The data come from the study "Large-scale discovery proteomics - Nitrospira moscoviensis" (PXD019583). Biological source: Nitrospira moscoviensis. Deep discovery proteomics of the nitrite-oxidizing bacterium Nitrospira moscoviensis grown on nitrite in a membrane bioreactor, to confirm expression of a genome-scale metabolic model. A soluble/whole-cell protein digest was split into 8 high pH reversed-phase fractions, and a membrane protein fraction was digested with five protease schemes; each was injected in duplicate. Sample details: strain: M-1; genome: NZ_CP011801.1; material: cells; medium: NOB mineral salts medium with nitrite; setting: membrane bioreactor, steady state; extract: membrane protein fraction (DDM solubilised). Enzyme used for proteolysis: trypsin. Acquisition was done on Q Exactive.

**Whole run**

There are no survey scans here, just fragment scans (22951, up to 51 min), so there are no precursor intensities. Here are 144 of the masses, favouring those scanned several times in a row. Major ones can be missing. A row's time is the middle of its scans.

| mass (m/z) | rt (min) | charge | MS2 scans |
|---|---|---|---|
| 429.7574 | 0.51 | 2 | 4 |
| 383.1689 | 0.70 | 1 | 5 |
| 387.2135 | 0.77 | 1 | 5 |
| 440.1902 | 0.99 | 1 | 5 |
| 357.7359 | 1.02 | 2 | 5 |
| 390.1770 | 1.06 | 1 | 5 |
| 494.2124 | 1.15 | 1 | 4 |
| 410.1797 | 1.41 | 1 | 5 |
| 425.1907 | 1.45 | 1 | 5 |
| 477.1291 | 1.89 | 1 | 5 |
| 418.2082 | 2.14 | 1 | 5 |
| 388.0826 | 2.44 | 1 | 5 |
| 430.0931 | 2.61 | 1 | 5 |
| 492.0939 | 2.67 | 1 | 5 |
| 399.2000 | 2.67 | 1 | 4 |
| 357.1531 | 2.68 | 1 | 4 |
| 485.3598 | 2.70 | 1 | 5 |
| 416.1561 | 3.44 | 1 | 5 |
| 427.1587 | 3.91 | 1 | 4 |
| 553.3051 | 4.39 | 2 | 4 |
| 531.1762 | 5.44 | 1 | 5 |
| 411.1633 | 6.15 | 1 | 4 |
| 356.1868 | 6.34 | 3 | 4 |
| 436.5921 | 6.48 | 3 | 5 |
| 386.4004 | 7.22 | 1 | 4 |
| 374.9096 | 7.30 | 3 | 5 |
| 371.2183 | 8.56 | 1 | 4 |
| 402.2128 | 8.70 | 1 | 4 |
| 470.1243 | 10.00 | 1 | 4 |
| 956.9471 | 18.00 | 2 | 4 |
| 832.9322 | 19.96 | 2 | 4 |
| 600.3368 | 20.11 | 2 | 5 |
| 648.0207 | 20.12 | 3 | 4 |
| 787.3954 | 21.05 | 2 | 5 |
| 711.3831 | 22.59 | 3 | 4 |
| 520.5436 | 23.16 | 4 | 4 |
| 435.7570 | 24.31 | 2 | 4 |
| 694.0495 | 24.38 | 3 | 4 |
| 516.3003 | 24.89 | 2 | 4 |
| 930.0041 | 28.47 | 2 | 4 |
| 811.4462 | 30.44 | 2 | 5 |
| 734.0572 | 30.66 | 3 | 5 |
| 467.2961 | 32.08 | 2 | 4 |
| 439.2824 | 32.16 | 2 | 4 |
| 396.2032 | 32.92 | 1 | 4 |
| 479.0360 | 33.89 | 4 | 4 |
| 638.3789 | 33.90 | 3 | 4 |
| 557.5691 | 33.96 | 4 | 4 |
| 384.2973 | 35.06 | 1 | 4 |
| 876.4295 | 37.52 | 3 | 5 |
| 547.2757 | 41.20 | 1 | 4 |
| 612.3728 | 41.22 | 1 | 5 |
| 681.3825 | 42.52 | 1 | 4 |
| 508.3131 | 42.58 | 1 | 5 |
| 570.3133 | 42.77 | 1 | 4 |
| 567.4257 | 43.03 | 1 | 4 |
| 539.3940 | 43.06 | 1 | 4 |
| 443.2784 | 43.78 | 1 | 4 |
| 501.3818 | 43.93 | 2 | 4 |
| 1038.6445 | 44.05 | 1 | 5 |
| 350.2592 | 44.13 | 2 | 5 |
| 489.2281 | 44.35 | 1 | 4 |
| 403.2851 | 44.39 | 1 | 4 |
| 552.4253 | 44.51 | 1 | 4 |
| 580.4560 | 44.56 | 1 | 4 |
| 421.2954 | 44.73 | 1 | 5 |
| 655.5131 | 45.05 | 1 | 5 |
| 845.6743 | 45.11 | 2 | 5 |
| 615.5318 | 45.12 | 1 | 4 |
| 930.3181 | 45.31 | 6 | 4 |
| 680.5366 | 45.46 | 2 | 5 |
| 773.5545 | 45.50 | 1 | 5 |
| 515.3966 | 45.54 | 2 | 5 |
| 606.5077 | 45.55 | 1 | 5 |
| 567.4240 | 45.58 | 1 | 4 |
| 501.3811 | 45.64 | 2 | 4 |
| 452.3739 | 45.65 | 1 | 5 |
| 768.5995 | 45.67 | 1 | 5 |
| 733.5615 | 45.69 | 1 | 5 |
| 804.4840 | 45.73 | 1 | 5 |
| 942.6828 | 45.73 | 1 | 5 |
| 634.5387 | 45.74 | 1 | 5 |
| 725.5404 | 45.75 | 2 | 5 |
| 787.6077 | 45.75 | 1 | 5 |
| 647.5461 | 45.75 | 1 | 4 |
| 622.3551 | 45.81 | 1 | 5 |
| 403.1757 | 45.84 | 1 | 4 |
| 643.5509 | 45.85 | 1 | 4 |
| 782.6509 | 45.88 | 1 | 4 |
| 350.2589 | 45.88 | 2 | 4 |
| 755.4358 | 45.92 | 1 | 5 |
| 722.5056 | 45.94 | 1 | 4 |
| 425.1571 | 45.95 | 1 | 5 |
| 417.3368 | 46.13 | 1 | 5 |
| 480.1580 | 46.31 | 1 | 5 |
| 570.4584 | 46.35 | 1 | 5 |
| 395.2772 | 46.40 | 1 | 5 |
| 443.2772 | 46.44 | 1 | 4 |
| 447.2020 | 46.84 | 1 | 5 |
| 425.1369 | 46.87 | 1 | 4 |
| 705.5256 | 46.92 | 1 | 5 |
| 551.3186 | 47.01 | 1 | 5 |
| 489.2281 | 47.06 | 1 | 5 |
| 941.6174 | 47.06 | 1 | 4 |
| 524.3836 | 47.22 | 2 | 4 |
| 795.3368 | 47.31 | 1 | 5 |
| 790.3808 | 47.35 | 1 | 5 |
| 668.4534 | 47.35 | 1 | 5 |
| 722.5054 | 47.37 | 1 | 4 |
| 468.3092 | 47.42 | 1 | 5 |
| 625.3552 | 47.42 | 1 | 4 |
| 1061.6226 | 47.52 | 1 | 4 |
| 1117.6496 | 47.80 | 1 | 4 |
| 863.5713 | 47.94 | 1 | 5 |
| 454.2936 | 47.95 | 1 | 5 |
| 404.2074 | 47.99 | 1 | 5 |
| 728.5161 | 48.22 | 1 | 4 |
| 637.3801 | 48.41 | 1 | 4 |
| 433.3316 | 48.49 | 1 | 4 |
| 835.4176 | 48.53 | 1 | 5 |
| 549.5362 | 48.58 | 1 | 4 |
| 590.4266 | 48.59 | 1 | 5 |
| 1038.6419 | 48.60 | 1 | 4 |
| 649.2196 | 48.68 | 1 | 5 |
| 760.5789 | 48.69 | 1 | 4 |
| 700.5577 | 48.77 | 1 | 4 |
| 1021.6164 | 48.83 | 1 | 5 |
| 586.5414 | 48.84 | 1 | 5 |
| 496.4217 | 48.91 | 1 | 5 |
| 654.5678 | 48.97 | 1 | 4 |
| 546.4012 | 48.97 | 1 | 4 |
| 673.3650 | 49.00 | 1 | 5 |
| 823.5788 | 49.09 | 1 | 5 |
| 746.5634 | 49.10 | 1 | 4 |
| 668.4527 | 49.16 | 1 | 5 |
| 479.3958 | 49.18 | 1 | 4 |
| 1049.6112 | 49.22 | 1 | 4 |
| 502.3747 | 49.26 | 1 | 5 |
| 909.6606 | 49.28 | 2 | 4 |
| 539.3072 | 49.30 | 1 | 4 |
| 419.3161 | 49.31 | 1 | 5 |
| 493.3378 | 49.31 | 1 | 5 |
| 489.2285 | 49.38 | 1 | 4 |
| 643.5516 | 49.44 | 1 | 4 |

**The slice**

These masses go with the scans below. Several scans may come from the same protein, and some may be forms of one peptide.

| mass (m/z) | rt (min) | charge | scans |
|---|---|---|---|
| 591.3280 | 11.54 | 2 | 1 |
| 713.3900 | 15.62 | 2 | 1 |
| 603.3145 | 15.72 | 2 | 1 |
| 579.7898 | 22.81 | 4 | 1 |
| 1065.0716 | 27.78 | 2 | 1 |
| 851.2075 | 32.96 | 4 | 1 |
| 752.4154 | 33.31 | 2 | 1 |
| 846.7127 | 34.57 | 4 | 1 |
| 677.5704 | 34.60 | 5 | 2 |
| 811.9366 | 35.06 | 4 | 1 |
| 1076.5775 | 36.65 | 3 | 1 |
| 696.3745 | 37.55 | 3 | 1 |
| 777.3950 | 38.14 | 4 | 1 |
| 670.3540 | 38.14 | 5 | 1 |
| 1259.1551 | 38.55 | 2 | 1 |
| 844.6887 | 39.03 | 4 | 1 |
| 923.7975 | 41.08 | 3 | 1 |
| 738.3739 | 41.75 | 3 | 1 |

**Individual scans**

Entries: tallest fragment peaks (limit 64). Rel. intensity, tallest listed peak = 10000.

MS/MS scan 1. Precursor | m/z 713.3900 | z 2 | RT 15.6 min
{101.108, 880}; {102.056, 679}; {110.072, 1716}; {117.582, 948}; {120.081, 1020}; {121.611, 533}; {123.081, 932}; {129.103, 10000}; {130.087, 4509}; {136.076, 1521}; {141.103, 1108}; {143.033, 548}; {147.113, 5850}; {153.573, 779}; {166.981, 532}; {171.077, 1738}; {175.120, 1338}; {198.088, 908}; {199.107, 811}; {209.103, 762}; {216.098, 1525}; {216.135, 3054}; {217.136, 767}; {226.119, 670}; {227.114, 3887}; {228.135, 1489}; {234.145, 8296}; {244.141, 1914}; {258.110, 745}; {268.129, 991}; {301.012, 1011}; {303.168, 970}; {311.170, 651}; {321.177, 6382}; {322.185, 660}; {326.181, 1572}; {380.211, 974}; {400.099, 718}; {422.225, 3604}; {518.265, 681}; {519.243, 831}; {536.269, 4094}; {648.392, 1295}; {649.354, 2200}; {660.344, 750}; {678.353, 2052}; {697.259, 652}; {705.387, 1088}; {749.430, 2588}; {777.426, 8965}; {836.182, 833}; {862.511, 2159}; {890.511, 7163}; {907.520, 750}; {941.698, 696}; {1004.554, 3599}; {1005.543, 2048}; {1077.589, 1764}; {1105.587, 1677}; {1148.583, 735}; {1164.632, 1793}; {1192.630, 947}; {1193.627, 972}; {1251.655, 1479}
Ranking:
1. SRVFSTVINTSSK	99%
Source protein: Lipoprotein (NITMOv2_0584, A0A0K2G7W4)
Fragment matches: 147.11 [y1], 234.15 [y2], 321.18 [y3], 422.23 [y4], 536.27 [y5], 649.35 [y6], 244.14 [b2], 678.35 [b6], 777.43 [b7], 890.51 [b8], 1004.55 [b9], 1192.63 [b11], 129.10 [y1-H2O], 130.09 [y1-NH3], 216.14 [y2-H2O], 303.17 [y3-H2O], 519.24 [y5-NH3], 1164.63 [y11-H2O], 227.11 [b2-NH3], 326.18 [b3-NH3], 660.34 [b6-H2O], 380.21 [b7-H2O++], 749.43 [a7], 862.51 [a8], 198.09 [int(NT-H2O)], 216.10 [int(NT)], 228.14 [int(IN)], 101.11 [imm K], 120.08 [imm F], 217.14 [y2-H2O isotope], 1193.63 [b11 isotope]

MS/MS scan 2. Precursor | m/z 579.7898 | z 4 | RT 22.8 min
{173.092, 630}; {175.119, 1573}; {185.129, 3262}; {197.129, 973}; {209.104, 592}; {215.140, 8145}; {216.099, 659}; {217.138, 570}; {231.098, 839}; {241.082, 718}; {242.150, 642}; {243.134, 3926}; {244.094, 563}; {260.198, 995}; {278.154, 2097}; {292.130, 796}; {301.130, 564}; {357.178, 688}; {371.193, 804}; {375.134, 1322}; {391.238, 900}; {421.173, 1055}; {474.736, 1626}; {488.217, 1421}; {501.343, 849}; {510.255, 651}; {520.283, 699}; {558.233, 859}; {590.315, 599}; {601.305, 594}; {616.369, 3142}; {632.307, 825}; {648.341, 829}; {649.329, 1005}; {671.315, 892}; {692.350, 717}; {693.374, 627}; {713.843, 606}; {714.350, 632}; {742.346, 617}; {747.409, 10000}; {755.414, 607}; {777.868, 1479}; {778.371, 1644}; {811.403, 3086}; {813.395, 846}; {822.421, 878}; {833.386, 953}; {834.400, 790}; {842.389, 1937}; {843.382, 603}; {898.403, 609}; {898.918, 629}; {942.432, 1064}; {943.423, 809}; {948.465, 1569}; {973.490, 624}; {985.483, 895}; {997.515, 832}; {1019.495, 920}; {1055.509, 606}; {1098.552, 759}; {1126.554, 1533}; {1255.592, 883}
Ranking:
1. LEESQSRPEGALAHYQELMK	90%
Source protein: Uncharacterized protein (NITMOv2_3779, A0A0K2GGT6)
Fragment matches: 278.15 [y2], 391.24 [y3], 520.28 [y4], 648.34 [y5], 811.40 [y6], 948.47 [y7], 474.74 [y7++], 1019.50 [y8], 510.26 [y8++], 243.13 [b2], 649.33 [b12++], 215.14 [a2], 242.15 [int(GAL)], 371.19 [int(QEL)], 421.17 [int(YQE)], 558.23 [int(HYQE)]

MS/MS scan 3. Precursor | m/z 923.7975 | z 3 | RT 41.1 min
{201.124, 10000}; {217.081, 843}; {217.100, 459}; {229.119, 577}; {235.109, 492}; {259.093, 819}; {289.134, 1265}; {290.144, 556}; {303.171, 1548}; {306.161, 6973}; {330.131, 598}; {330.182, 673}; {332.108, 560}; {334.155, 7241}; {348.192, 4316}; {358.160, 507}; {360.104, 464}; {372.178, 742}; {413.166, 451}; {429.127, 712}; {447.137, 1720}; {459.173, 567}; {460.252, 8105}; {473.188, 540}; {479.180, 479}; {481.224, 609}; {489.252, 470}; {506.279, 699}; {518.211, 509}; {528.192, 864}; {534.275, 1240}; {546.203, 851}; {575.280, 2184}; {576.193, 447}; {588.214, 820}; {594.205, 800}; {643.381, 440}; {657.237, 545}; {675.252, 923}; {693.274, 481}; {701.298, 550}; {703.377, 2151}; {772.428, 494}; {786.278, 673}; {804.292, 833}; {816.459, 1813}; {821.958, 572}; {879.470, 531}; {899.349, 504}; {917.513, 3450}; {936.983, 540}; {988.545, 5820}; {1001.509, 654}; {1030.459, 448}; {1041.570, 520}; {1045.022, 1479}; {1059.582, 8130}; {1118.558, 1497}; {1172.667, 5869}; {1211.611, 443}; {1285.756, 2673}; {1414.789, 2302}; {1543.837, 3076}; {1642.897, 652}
Ranking:
1. TVFWFSEDDVEELLAATLKDGIDR	99%
Source protein: Lipoprotein (NITMOv2_0584, A0A0K2G7W4)
Fragment matches: 290.14 [y2], 460.25 [y4], 575.28 [y5], 703.38 [y6], 816.46 [y7], 917.51 [y8], 988.55 [y9], 1059.58 [y10], 1172.67 [y11], 1285.76 [y12], 643.38 [y12++], 1414.79 [y13], 1543.84 [y14], 772.43 [y14++], 1642.90 [y15], 821.96 [y15++], 879.47 [y16++], 936.98 [y17++], 1001.51 [y18++], 1045.02 [y19++], 1118.56 [y20++], 201.12 [b2], 348.19 [b3], 534.28 [b4], 1041.57 [y10-H2O], 330.18 [b3-H2O], 506.28 [a4], 217.08 [int(SE)], 229.12 [int(VE)], 235.11 [int(FS)], 259.09 [int(EE)], 306.16 [int(FW-CO)], 330.13 [int(DDV)], 332.11 [int(SED)], 334.16 [int(FW)], 358.16 [int(VEE)], 360.10 [int(EDD)], 372.18 [int(EEL)], 447.14 [int(SEDD)], 459.17 [int(EDDV)], 473.19 [int(DVEE)], 479.18 [int(FSED)], 481.22 [int(FWF)]

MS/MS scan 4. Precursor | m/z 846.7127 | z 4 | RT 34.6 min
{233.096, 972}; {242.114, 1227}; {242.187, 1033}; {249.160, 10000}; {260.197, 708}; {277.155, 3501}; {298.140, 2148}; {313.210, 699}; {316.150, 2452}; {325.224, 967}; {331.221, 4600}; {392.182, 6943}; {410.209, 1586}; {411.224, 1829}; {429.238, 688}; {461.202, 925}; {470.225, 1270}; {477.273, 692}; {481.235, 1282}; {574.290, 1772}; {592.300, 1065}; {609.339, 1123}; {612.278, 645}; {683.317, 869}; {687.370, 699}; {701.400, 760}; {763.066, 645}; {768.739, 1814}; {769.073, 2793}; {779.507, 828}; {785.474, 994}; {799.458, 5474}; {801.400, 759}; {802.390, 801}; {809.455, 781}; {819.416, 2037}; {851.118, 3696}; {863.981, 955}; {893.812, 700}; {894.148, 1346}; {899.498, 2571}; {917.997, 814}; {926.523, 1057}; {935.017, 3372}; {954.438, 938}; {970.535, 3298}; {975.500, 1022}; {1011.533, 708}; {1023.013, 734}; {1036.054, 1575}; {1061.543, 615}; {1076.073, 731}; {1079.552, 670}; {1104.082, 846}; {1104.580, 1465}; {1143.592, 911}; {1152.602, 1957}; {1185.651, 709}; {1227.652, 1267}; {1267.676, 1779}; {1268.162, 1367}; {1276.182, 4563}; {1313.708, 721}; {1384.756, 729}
Ranking:
1. YLDLSIKPPSAQMAAAEPVKIVIEPFEDRR	99%
Source protein: Lipoprotein (NITMOv2_0584, A0A0K2G7W4)
Fragment matches: 331.22 [y2], 819.42 [y6], 410.21 [y6++], 1061.54 [y8], 701.40 [y11++], 799.46 [y13++], 863.98 [y14++], 899.50 [y15++], 935.02 [y16++], 970.54 [y17++], 1036.05 [y18++], 1227.65 [y22++], 1276.18 [y23++], 851.12 [y23+++], 893.81 [y24+++], 277.16 [b2], 392.18 [b3], 592.30 [b5], 1185.65 [b11], 1313.71 [b12], 313.21 [y2-H2O], 801.40 [y6-H2O], 802.39 [y6-NH3], 1143.59 [y9-NH3], 1384.76 [y11-NH3], 574.29 [b5-H2O], 687.37 [b6-H2O], 249.16 [a2], 242.19 [int(IK)], 298.14 [int(AEP)], 316.15 [int(DLS)], 325.22 [int(PVK)], 429.24 [int(LDLS)], 612.28 [int(PPSAQM)], 894.15 [y24+++ isotope]

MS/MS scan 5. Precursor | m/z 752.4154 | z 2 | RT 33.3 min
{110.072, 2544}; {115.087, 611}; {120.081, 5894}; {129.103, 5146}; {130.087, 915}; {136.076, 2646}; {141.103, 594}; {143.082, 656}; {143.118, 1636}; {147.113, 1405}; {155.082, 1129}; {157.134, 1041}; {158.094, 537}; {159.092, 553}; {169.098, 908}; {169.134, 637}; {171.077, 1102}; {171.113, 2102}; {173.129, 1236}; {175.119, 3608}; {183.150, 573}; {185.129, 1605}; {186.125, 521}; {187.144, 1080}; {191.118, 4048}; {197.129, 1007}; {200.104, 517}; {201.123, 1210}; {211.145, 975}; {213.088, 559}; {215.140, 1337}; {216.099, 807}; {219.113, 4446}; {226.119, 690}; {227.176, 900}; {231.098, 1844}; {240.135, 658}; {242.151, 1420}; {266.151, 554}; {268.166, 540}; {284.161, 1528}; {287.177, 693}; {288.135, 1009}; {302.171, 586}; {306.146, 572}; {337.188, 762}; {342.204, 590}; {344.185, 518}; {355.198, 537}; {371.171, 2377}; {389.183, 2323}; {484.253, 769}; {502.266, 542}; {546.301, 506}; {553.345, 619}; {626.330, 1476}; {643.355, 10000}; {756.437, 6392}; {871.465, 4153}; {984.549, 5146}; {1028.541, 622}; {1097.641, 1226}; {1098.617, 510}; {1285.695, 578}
Ranking:
1. AFSTILDIPGSLNR	99%
Source protein: Uncharacterized protein (NITMOv2_3779, A0A0K2GGT6)
Fragment matches: 175.12 [y1], 546.30 [y5], 643.36 [y6], 756.44 [y7], 871.47 [y8], 984.55 [y9], 1097.64 [y10], 219.11 [b2], 306.15 [b3], 158.09 [y1-NH3], 626.33 [y6-NH3], 288.14 [b3-H2O], 389.18 [b4-H2O], 502.27 [b5-H2O], 191.12 [a2], 155.08 [int(PG)], 173.13 [int(SL-CO)], 183.15 [int(IP-CO)], 187.14 [int(TI-CO)], 197.13 [int(TI-H2O)], 201.12 [int(SL)], 211.15 [int(IP)], 215.14 [int(TI)], 227.18 [int(IL)], 268.17 [int(IPG)], 284.16 [int(STI-H2O)], 302.17 [int(STI)], 342.20 [int(ILD)], 355.20 [int(IPGS)], 120.08 [imm F]

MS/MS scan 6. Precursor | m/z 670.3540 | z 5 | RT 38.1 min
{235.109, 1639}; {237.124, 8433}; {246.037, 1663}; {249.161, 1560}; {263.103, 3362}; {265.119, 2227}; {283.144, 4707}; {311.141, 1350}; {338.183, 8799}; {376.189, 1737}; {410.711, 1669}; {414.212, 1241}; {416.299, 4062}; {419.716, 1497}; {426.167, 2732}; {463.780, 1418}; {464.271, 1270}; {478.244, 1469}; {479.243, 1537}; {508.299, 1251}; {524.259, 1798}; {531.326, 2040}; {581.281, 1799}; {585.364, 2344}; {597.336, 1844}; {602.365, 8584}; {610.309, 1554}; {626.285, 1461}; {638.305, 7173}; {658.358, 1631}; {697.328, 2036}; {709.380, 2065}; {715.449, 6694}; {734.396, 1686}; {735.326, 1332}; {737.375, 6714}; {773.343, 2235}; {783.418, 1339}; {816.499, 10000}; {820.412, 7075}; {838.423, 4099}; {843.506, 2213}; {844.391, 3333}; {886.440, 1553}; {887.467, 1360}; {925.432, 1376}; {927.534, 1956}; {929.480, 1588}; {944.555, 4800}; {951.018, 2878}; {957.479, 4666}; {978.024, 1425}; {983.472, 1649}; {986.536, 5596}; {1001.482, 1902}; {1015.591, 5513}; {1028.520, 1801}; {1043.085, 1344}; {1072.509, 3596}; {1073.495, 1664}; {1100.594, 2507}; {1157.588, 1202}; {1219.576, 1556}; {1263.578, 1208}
Ranking:
1. SHLWGGVTYFDIAGERPGEFIAQTLADRLK	99%
Source protein: Lipoprotein (NITMOv2_0584, A0A0K2G7W4)
Fragment matches: 416.30 [y3], 531.33 [y4], 602.37 [y5], 715.45 [y6], 816.50 [y7], 944.56 [y8], 1015.59 [y9], 508.30 [y9++], 951.02 [y17++], 986.54 [y18++], 1043.09 [y19++], 1100.59 [y20++], 338.18 [b3], 524.26 [b4], 581.28 [b5], 638.31 [b6], 737.38 [b7], 838.42 [b8], 419.72 [b8++], 1001.48 [b9], 1263.58 [b11], 927.53 [y8-NH3], 463.78 [y8-H2O++], 464.27 [y8-NH3++], 978.02 [y18-NH3++], 820.41 [b8-H2O], 410.71 [b8-H2O++], 983.47 [b9-H2O], 886.44 [b16-H2O++], 610.31 [a6], 709.38 [a7], 235.11 [int(FD-CO)], 237.12 [int(TY-CO)], 263.10 [int(FD)], 265.12 [int(TY)], 283.14 [int(YF-CO)], 311.14 [int(YF)], 376.19 [int(FDI)], 414.21 [int(LWGG)], 426.17 [int(YFD)]

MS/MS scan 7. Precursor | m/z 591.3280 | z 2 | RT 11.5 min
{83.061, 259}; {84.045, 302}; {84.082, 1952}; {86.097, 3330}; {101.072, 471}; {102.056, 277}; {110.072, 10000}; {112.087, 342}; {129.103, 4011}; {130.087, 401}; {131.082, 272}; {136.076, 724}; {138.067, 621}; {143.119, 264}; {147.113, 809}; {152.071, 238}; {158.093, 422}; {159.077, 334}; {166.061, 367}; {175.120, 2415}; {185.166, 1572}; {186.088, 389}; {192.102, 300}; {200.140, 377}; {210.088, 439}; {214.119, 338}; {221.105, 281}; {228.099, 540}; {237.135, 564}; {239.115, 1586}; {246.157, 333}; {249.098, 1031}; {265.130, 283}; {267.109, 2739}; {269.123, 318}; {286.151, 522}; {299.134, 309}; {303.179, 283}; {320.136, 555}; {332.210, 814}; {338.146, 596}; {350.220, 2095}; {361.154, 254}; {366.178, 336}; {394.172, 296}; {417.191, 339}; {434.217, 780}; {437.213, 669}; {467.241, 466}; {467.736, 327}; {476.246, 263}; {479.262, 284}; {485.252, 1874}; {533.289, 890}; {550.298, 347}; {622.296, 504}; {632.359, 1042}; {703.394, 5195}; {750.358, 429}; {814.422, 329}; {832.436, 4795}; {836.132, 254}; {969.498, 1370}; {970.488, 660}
Ranking: no peptide assigned

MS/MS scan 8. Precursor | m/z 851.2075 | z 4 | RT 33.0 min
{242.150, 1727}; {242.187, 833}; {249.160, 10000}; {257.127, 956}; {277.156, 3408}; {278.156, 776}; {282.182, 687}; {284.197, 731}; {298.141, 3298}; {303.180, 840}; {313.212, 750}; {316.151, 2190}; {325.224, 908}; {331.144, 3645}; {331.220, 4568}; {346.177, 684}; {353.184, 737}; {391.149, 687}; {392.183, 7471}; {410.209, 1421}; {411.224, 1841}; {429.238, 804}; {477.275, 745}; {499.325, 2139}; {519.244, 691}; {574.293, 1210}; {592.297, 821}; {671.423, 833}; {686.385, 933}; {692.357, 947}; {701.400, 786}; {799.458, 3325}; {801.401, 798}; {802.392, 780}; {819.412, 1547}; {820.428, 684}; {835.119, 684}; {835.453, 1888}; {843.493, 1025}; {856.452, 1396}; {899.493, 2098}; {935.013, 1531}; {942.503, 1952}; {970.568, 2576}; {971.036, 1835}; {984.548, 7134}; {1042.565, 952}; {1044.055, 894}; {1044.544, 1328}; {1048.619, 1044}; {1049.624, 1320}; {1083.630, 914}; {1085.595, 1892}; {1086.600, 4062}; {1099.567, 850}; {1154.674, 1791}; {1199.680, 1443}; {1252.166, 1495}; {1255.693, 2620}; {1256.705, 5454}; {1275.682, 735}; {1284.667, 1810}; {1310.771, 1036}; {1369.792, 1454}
Ranking:
1. YLDLSIKPPSAQM[Oxidation]AAAEPVKIVIEPFEDRR at M+2	55%
2. YLDLSIKPPSAQ[Deamidated]M[Oxidation]AAAEPVKIVIEPFEDRR at M+1	35%
Source protein: Lipoprotein (NITMOv2_0584, A0A0K2G7W4)
Fragment matches, taking the likeliest candidate: 331.22 [y2], 819.41 [y6], 410.21 [y6++], 701.40 [y11++], 799.46 [y13++], 899.49 [y15++], 935.01 [y16++], 1044.06 [y18++], 856.45 [y23+++], 277.16 [b2], 392.18 [b3], 592.30 [b5], 942.50 [b26+++], 313.21 [y2-H2O], 801.40 [y6-H2O], 802.39 [y6-NH3], 1255.69 [y10-H2O], 1099.57 [y19-NH3++], 574.29 [b5-H2O], 249.16 [a2], 242.19 [int(IK)], 298.14 [int(AEP)], 316.15 [int(DLS)], 325.22 [int(PVK)], 353.18 [int(PPSA)], 429.24 [int(LDLS)], 1256.71 [y10-H2O isotope]

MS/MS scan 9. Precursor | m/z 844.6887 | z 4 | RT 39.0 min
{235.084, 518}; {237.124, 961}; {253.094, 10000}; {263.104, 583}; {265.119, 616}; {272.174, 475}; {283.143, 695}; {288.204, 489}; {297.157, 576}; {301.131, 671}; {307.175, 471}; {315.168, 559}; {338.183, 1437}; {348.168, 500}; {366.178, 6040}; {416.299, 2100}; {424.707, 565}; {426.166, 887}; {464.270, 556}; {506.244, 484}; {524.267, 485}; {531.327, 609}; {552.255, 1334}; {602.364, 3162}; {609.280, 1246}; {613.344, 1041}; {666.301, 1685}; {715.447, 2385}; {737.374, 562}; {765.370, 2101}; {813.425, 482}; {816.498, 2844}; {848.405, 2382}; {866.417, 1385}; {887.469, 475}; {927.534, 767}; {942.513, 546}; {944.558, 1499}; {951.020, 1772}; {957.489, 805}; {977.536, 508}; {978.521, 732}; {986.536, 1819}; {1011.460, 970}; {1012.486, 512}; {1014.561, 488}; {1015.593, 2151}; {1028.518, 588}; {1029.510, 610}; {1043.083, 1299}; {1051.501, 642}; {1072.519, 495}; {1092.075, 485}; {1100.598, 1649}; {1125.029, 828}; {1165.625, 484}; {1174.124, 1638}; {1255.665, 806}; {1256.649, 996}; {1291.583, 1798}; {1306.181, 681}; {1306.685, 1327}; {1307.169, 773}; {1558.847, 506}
Against scan 6, this peptide measures about 27.99 Da heavier. The peaks in common include that scan's y6, y7, y8, y9, y17++, y18++, y19++ and y20++. Moved by the same mass: that scan's b3 to 366.18, b4 to 552.26, b5 to 609.28, b6 to 666.30, b7 to 765.37.
Ranking:
1. [Formyl]-SHLWGGVTYFDIAGERPGEFIAQTLADRLK	90%
Source protein: Lipoprotein (NITMOv2_0584, A0A0K2G7W4)
Fragment matches: 416.30 [y3], 531.33 [y4], 602.36 [y5], 715.45 [y6], 816.50 [y7], 944.56 [y8], 1015.59 [y9], 951.02 [y17++], 986.54 [y18++], 1043.08 [y19++], 1100.60 [y20++], 1174.12 [y21++], 1255.67 [y22++], 1306.18 [y23++], 253.09 [b2], 366.18 [b3], 552.26 [b4], 609.28 [b5], 666.30 [b6], 765.37 [b7], 866.42 [b8], 1291.58 [b11], 927.53 [y8-NH3], 464.27 [y8-NH3++], 942.51 [y17-NH3++], 977.54 [y18-H2O++], 1092.08 [y20-NH3++], 1165.63 [y21-NH3++], 235.08 [b2-H2O], 348.17 [b3-H2O], 848.41 [b8-H2O], 424.71 [b8-H2O++], 506.24 [b9-H2O++], 338.18 [a3], 737.37 [a7], 237.12 [int(TY-CO)], 263.10 [int(FD)], 265.12 [int(TY)], 301.13 [int(WGG)], 315.17 [int(GGVT)], 426.17 [int(YFD)], 1306.69 [y23++ isotope]

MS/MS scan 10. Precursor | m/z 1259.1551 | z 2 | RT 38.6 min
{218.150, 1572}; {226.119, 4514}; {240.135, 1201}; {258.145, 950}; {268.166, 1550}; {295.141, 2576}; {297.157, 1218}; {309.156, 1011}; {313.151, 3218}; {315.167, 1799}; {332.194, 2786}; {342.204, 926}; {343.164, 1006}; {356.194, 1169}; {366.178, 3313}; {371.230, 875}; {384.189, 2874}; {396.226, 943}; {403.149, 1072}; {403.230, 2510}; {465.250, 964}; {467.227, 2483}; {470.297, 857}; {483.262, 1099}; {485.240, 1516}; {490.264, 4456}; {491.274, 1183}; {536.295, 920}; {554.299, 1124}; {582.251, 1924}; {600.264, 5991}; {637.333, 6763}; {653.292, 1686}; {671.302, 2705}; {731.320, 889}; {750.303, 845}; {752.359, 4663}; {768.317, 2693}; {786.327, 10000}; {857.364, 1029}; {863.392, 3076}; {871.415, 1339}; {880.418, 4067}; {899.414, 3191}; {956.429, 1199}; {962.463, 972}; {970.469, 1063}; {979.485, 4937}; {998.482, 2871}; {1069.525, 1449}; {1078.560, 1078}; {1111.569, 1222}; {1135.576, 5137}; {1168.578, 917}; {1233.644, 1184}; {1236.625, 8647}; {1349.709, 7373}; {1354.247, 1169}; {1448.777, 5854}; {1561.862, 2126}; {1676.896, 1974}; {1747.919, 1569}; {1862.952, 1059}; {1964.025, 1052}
Ranking:
1. VAPAGSATDADIVITGVVQDFSANAK	99%
Source protein: Lipoprotein (NITMOv2_0584, A0A0K2G7W4)
Fragment matches: 218.15 [y2], 332.19 [y3], 403.23 [y4], 490.26 [y5], 637.33 [y6], 752.36 [y7], 880.42 [y8], 979.49 [y9], 1078.56 [y10], 1135.58 [y11], 1236.63 [y12], 1349.71 [y13], 1448.78 [y14], 1561.86 [y15], 1676.90 [y16], 1747.92 [y17], 1862.95 [y18], 268.17 [b3], 396.23 [b5], 483.26 [b6], 554.30 [b7], 956.43 [b11], 1069.53 [b12], 1168.58 [b13], 315.17 [y3-NH3], 863.39 [y8-NH3], 962.46 [y9-NH3], 465.25 [b6-H2O], 226.12 [int(PAG)], 240.14 [int(APA)], 258.15 [int(TGV)], 297.16 [int(APAG)], 313.15 [int(PAGS)], 343.16 [int(VQD)], 371.23 [int(VITG)], 384.19 [int(PAGSA)], 403.15 [int(TDAD)], 485.24 [int(PAGSAT)]

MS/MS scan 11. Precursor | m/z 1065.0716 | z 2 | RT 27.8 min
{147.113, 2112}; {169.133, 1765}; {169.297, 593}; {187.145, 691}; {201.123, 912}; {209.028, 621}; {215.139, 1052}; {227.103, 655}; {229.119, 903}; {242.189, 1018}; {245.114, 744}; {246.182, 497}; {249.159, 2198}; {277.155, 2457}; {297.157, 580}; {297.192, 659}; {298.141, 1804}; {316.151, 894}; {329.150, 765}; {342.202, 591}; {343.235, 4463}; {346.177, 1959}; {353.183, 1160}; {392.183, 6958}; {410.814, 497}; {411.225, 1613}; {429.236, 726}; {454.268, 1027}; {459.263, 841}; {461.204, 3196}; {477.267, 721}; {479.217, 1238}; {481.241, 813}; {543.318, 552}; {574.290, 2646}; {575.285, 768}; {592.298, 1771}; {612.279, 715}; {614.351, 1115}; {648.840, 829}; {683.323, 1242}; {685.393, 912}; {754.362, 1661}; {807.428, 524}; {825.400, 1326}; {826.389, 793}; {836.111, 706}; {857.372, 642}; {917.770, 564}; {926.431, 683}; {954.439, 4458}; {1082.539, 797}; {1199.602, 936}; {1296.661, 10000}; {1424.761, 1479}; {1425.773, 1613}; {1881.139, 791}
Compared with scan 4, this peptide measures about 1254.69 Da lighter. The peaks in common include that scan's b2, b3 and b5. Shifted by that mass, divided by the ion's charge: that scan's y23++ to 648.84 (y13++ here).
Ranking:
1. YLDLSIKPPSAQMAAAEPVK	95%
Source protein: Lipoprotein (NITMOv2_0584, A0A0K2G7W4)
Fragment matches: 147.11 [y1], 246.18 [y2], 343.24 [y3], 543.32 [y5], 614.35 [y6], 685.39 [y7], 1199.60 [y12], 1296.66 [y13], 648.84 [y13++], 1424.76 [y14], 277.16 [b2], 392.18 [b3], 592.30 [b5], 454.27 [y4-H2O], 574.29 [b5-H2O], 249.16 [a2], 201.12 [int(LS)], 227.10 [int(EP)], 229.12 [int(LD)], 242.19 [int(IK)], 298.14 [int(AEP)], 316.15 [int(DLS)], 342.20 [int(LDL)], 353.18 [int(PPSA)], 429.24 [int(LDLS)], 481.24 [int(PPSAQ)], 612.28 [int(PPSAQM)], 1425.77 [y14 isotope]

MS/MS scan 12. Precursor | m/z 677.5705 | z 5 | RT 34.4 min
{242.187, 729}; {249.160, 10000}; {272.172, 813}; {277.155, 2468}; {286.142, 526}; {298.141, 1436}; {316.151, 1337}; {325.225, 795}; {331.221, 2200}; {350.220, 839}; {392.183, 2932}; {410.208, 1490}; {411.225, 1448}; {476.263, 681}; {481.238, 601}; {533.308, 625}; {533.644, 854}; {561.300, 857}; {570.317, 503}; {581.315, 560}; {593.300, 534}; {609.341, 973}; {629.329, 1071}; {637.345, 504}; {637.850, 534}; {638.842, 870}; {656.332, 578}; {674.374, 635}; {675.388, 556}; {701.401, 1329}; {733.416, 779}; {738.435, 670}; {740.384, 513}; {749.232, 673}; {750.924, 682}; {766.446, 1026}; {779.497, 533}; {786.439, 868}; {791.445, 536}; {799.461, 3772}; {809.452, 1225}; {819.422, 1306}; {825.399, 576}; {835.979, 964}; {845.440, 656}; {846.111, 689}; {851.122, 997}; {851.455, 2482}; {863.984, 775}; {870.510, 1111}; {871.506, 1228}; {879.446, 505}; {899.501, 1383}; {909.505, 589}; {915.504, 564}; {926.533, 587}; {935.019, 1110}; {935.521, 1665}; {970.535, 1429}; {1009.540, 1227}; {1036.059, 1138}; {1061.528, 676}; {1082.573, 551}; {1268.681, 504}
The same neutral mass as scan 4, at another charge and at about the same time. Recurring here: scan 4's y11++, y13++, y14++, y15++, y16++, y17++, y18++ and y23+++.
Ranking:
1. YLDLSIKPPSAQMAAAEPVKIVIEPFEDRR	99%
Source protein: Lipoprotein (NITMOv2_0584, A0A0K2G7W4)
Fragment matches: 331.22 [y2], 819.42 [y6], 410.21 [y6++], 1061.53 [y8], 637.35 [y10++], 701.40 [y11++], 750.92 [y12++], 799.46 [y13++], 533.31 [y13+++], 863.98 [y14++], 899.50 [y15++], 935.02 [y16++], 970.54 [y17++], 1036.06 [y18++], 851.12 [y23+++], 277.16 [b2], 392.18 [b3], 249.16 [a2], 242.19 [int(IK)], 298.14 [int(AEP)], 316.15 [int(DLS)], 325.23 [int(PVK)], 533.64 [y13+++ isotope], 637.85 [y10++ isotope], 851.46 [y23+++ isotope], 935.52 [y16++ isotope]

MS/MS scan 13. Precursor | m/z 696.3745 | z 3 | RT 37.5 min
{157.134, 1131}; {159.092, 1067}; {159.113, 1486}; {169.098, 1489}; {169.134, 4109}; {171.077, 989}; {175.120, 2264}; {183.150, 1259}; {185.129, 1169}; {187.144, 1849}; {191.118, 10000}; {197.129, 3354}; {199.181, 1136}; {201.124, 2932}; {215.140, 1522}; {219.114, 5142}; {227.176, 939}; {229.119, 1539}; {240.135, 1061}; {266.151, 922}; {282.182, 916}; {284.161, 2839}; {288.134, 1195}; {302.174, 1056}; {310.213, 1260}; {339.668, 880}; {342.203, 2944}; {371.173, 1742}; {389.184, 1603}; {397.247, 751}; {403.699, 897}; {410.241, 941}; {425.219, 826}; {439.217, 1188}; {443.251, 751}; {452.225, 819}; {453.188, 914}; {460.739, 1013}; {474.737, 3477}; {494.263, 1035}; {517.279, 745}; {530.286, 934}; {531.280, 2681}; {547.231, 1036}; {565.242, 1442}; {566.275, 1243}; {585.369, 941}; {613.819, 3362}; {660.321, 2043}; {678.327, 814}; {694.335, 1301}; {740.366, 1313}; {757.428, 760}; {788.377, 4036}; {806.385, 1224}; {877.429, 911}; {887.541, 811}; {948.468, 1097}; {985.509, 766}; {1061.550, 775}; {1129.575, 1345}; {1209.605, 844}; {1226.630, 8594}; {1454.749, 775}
Against scan 5, the neutral mass is about 583.29 Da heavier. The peaks in common include that scan's b2. Shifted by that mass: scan 5's y5 to 1129.58 (y10 here), y6 to 1226.63 (y11 here), y8 to 1454.75 (y13 here).
Ranking:
1. AFSTILDIPGSLNRDHALF	90%
Source protein: Uncharacterized protein (NITMOv2_3779, A0A0K2GGT6)
Fragment matches: 1129.58 [y10], 1226.63 [y11], 613.82 [y11++], 1454.75 [y13], 219.11 [b2], 1209.61 [y11-NH3], 288.13 [b3-H2O], 389.18 [b4-H2O], 191.12 [a2], 284.16 [int(STI-H2O)], 302.17 [int(STI)], 342.20 [int(ILD)], 443.25 [int(TILD)]

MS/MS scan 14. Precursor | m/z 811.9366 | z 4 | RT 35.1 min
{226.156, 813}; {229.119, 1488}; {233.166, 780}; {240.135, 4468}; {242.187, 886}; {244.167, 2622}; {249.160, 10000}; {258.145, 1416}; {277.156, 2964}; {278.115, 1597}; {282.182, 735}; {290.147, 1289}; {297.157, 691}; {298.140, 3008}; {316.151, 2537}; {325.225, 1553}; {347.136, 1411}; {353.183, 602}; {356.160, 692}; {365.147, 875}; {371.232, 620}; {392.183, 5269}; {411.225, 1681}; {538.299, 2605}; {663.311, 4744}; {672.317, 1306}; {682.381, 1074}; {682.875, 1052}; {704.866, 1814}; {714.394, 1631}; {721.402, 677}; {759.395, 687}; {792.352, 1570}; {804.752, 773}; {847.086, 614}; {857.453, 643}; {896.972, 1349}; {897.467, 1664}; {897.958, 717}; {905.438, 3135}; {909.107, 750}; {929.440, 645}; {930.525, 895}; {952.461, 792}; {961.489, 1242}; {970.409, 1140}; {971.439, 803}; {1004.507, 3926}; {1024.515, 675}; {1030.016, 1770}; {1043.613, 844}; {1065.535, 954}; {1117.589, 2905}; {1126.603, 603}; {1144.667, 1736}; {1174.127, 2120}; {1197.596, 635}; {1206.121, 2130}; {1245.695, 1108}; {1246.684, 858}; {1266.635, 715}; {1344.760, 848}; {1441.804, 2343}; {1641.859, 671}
Ranking:
1. YLDLSIKPPSAQM[Oxidation]AAAEPVKIVIEPFEDR at M+1	99%
Source protein: Lipoprotein (NITMOv2_0584, A0A0K2G7W4)
Fragment matches: 290.15 [y2], 663.31 [y5], 792.35 [y6], 905.44 [y7], 1004.51 [y8], 1117.59 [y9], 1245.70 [y10], 1344.76 [y11], 1441.80 [y12], 721.40 [y12++], 1206.12 [y22++], 277.16 [b2], 392.18 [b3], 930.53 [b8], 1174.13 [y22-CH4SO++], 1197.60 [y22-NH3++], 249.16 [a2], 226.16 [int(KP)], 229.12 [int(LD)], 242.19 [int(IK)], 298.14 [int(AEP)], 316.15 [int(DLS)], 325.23 [int(PVK)], 353.18 [int(PPSA)]

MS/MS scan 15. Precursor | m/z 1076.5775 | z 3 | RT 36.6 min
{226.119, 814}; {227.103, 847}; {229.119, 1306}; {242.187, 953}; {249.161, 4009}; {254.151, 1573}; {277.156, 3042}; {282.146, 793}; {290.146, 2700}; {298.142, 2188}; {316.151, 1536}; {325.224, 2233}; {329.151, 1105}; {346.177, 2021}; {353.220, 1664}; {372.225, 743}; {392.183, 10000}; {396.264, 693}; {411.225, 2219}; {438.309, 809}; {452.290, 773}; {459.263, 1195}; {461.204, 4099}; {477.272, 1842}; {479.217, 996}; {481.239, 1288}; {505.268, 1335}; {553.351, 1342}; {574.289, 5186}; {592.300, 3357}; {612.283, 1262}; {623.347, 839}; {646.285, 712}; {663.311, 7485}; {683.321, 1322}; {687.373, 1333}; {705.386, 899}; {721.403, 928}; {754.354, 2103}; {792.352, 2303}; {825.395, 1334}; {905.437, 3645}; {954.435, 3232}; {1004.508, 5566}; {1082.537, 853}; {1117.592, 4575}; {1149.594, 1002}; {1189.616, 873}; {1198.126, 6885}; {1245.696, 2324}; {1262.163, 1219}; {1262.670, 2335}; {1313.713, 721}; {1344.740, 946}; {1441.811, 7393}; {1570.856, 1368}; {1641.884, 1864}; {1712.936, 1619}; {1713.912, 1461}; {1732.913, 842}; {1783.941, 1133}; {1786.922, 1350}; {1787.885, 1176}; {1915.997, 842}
Against scan 12, this peptide measures about 156.11 Da lighter. Recurring here: scan 12's b2 and b3. Moved by the same mass, divided by the ion's charge: scan 12's y6 to 663.31 (y5 here), y8 to 905.44 (y7 here), y11++ to 623.35 (y10++ here), y13++ to 721.40 (y12++ here).
Ranking:
1. YLDLSIKPPSAQMAAAEPVKIVIEPFEDR	99%
Source protein: Lipoprotein (NITMOv2_0584, A0A0K2G7W4)
Fragment matches: 290.15 [y2], 663.31 [y5], 792.35 [y6], 905.44 [y7], 1004.51 [y8], 1117.59 [y9], 1245.70 [y10], 623.35 [y10++], 1344.74 [y11], 1441.81 [y12], 721.40 [y12++], 1570.86 [y13], 1641.88 [y14], 1712.94 [y15], 1783.94 [y16], 1149.59 [y21++], 1198.13 [y22++], 1262.16 [y23++], 277.16 [b2], 392.18 [b3], 505.27 [b4], 592.30 [b5], 705.39 [b6], 1313.71 [b12], 1786.92 [b17], 646.29 [y5-NH3], 1189.62 [y22-NH3++], 574.29 [b5-H2O], 687.37 [b6-H2O], 249.16 [a2], 477.27 [a4], 227.10 [int(EP)], 229.12 [int(LD)], 242.19 [int(IK)], 282.15 [int(PPS)], 298.14 [int(AEP)], 316.15 [int(DLS)], 325.22 [int(PVK)], 438.31 [int(PVKI)], 481.24 [int(PPSAQ)], 612.28 [int(PPSAQM)], 1262.67 [y23++ isotope]

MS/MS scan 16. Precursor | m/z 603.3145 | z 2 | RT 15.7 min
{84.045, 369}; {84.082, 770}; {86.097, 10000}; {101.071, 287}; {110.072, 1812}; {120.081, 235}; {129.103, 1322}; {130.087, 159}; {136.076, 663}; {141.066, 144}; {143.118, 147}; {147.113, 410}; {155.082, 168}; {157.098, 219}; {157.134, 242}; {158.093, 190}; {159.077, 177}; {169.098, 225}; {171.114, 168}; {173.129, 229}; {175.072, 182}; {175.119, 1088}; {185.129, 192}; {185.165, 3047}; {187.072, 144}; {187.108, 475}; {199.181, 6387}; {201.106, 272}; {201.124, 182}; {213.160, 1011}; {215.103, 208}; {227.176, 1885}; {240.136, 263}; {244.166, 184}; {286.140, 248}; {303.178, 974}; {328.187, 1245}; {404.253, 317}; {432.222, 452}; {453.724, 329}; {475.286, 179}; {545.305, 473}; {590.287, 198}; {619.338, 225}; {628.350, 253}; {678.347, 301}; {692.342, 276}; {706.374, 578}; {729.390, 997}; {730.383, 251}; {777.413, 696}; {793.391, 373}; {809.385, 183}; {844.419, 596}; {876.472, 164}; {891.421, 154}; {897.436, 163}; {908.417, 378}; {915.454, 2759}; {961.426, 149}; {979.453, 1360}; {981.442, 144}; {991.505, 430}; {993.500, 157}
Ranking:
1. LIADTM[Oxidation]IEQR	99%
Source protein: Lipoprotein (NITMOv2_0584, A0A0K2G7W4)
Fragment matches: 175.12 [y1], 303.18 [y2], 432.22 [y3], 545.31 [y4], 692.34 [y5], 793.39 [y6], 908.42 [y7], 979.45 [y8], 227.18 [b2], 158.09 [y1-NH3], 729.39 [y6-CH4SO], 844.42 [y7-CH4SO], 915.45 [y8-CH4SO], 199.18 [a2], 157.13 [int(IA-CO)], 159.08 [int(AD-CO)], 185.13 [int(IA)], 187.07 [int(AD)], 84.05 [imm E-H2O], 86.10 [imm L/I], 101.07 [imm Q]

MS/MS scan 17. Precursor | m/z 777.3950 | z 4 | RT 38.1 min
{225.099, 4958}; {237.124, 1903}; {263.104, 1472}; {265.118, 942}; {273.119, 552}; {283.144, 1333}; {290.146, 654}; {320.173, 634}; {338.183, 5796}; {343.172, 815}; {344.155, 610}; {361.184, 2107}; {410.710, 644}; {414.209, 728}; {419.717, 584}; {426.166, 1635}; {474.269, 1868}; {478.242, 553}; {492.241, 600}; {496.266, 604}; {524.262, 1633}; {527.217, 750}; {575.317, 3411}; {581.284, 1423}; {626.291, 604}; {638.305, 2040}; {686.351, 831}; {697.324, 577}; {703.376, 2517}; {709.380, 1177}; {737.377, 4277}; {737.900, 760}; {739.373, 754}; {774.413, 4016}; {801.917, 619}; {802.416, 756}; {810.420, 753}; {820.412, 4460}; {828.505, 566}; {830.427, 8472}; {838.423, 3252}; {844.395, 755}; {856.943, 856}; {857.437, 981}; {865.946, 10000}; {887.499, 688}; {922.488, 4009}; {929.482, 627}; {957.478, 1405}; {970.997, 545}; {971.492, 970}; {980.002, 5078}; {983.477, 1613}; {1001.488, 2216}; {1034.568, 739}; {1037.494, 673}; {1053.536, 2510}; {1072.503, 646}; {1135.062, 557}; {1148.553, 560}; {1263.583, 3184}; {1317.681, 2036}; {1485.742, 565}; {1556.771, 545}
Compared with scan 6, this peptide measures about 241.18 Da lighter. Recurring here: that scan's b4, b5, b6, b7, b8, b8++, b9 and b11. Shifted by that mass: scan 6's y4 to 290.15 (y2 here), y5 to 361.18 (y3 here), y6 to 474.27 (y4 here), y7 to 575.32 (y5 here), y8 to 703.38 (y6 here).
Ranking:
1. SHLWGGVTYFDIAGERPGEFIAQTLADR	99%
Source protein: Lipoprotein (NITMOv2_0584, A0A0K2G7W4)
Fragment matches: 290.15 [y2], 361.18 [y3], 474.27 [y4], 575.32 [y5], 703.38 [y6], 774.41 [y7], 887.50 [y8], 1034.57 [y9], 1317.68 [y12], 801.92 [y14++], 830.43 [y15++], 865.95 [y16++], 922.49 [y17++], 980.00 [y18++], 1053.54 [y19++], 1135.06 [y20++], 225.10 [b2], 338.18 [b3], 524.26 [b4], 581.28 [b5], 638.31 [b6], 737.38 [b7], 838.42 [b8], 419.72 [b8++], 1001.49 [b9], 1148.55 [b10], 1263.58 [b11], 273.12 [y2-NH3], 343.17 [y3-H2O], 344.16 [y3-NH3], 686.35 [y6-NH3], 856.94 [y16-H2O++], 857.44 [y16-NH3++], 971.00 [y18-H2O++], 971.49 [y18-NH3++], 320.17 [b3-H2O], 820.41 [b8-H2O], 410.71 [b8-H2O++], 983.48 [b9-H2O], 492.24 [b9-H2O++], 496.27 [a4], 709.38 [a7], 237.12 [int(TY-CO)], 263.10 [int(FD)], 265.12 [int(TY)], 414.21 [int(AGER)], 426.17 [int(YFD)], 527.22 [int(TYFD)], 802.42 [y14++ isotope]

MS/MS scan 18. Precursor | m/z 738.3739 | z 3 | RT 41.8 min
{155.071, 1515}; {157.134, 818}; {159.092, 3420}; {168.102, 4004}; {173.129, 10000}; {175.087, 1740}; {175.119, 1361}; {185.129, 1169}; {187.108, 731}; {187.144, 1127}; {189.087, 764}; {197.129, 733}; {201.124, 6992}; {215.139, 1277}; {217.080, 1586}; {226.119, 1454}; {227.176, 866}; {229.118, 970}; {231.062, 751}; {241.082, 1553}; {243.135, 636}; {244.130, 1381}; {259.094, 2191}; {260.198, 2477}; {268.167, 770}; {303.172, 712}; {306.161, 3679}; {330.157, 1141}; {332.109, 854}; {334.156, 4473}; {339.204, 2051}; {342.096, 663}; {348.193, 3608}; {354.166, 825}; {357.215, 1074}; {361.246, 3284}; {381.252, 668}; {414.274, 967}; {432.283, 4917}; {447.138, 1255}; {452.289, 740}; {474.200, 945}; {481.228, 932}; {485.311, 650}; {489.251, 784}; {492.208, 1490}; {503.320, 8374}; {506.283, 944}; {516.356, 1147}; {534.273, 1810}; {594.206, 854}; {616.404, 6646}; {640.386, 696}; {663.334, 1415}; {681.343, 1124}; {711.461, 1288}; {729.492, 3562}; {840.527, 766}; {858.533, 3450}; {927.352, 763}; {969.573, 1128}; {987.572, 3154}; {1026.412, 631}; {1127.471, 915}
Against scan 3, the neutral mass is about 556.27 Da lighter. Shared peaks include that scan's b2, b3 and b4. Shifted by that mass: scan 3's y8 to 361.25 (y3 here), y9 to 432.28 (y4 here), y10 to 503.32 (y5 here), y11 to 616.40 (y6 here), y12 to 729.49 (y7 here).
Ranking:
1. TVFWFSEDDVEELLAATLK	99%
Source protein: Lipoprotein (NITMOv2_0584, A0A0K2G7W4)
Fragment matches: 260.20 [y2], 361.25 [y3], 432.28 [y4], 503.32 [y5], 616.40 [y6], 729.49 [y7], 858.53 [y8], 987.57 [y9], 201.12 [b2], 348.19 [b3], 534.27 [b4], 681.34 [b5], 1127.47 [b9], 414.27 [y4-H2O], 485.31 [y5-H2O], 840.53 [y8-H2O], 969.57 [y9-H2O], 663.33 [b5-H2O], 173.13 [a2], 157.13 [int(LA-CO)], 185.13 [int(LA)], 187.14 [int(TL-CO)], 197.13 [int(TL-H2O)], 215.14 [int(TL)], 226.12 [int(AAT-H2O)], 227.18 [int(LL)], 229.12 [int(VE)], 231.06 [int(DD)], 241.08 [int(EE-H2O)], 243.14 [int(EL)], 244.13 [int(AAT)], 259.09 [int(EE)], 306.16 [int(FW-CO)], 332.11 [int(SED)], 334.16 [int(FW)], 357.22 [int(LAAT)], 447.14 [int(SEDD)], 481.23 [int(FWF)], 159.09 [imm W]

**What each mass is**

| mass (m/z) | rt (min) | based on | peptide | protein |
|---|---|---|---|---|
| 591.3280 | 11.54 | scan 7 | unlabelled | - |
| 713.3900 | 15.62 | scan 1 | SRVFSTVINTSSK | Lipoprotein (A0A0K2G7W4) |
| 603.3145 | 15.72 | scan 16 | LIADTM[Oxidation]IEQR | Lipoprotein (A0A0K2G7W4) |
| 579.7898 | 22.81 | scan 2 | LEESQSRPEGALAHYQELMK | Uncharacterized protein (A0A0K2GGT6) |
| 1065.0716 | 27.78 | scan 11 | YLDLSIKPPSAQMAAAEPVK | Lipoprotein (A0A0K2G7W4) |
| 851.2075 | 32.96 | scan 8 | YLDLSIKPPSAQM[Oxidation]AAAEPVKIVIEPFEDRR at M+2 (uncertain) | Lipoprotein (A0A0K2G7W4) |
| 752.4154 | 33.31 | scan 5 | AFSTILDIPGSLNR | Uncharacterized protein (A0A0K2GGT6) |
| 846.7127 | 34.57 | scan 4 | YLDLSIKPPSAQMAAAEPVKIVIEPFEDRR | Lipoprotein (A0A0K2G7W4) |
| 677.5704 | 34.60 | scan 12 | YLDLSIKPPSAQMAAAEPVKIVIEPFEDRR | Lipoprotein (A0A0K2G7W4) |
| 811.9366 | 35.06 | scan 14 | YLDLSIKPPSAQM[Oxidation]AAAEPVKIVIEPFEDR at M+1 | Lipoprotein (A0A0K2G7W4) |
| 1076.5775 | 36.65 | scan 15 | YLDLSIKPPSAQMAAAEPVKIVIEPFEDR | Lipoprotein (A0A0K2G7W4) |
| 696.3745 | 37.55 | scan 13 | AFSTILDIPGSLNRDHALF | Uncharacterized protein (A0A0K2GGT6) |
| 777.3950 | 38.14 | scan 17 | SHLWGGVTYFDIAGERPGEFIAQTLADR | Lipoprotein (A0A0K2G7W4) |
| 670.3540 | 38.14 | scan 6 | SHLWGGVTYFDIAGERPGEFIAQTLADRLK | Lipoprotein (A0A0K2G7W4) |
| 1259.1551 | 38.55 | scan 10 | VAPAGSATDADIVITGVVQDFSANAK | Lipoprotein (A0A0K2G7W4) |
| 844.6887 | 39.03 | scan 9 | [Formyl]-SHLWGGVTYFDIAGERPGEFIAQTLADRLK | Lipoprotein (A0A0K2G7W4) |
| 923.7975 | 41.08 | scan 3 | TVFWFSEDDVEELLAATLKDGIDR | Lipoprotein (A0A0K2G7W4) |
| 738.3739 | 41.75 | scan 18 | TVFWFSEDDVEELLAATLK | Lipoprotein (A0A0K2G7W4) |

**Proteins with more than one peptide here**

- Scans 1, 3, 4, 6, 8, 9, 10, 11, 12, 14, 15, 16, 17 and 18: 10 peptides of Lipoprotein (NITMOv2_0584, A0A0K2G7W4). These scans cover residues 29-58, 68-97, 110-148 and 173-206 of its 212 residues.
- Scans 2, 5 and 13: 3 peptides of Uncharacterized protein (NITMOv2_3779, A0A0K2GGT6). These scans cover residues 172-190 and 195-214 of its 256 residues.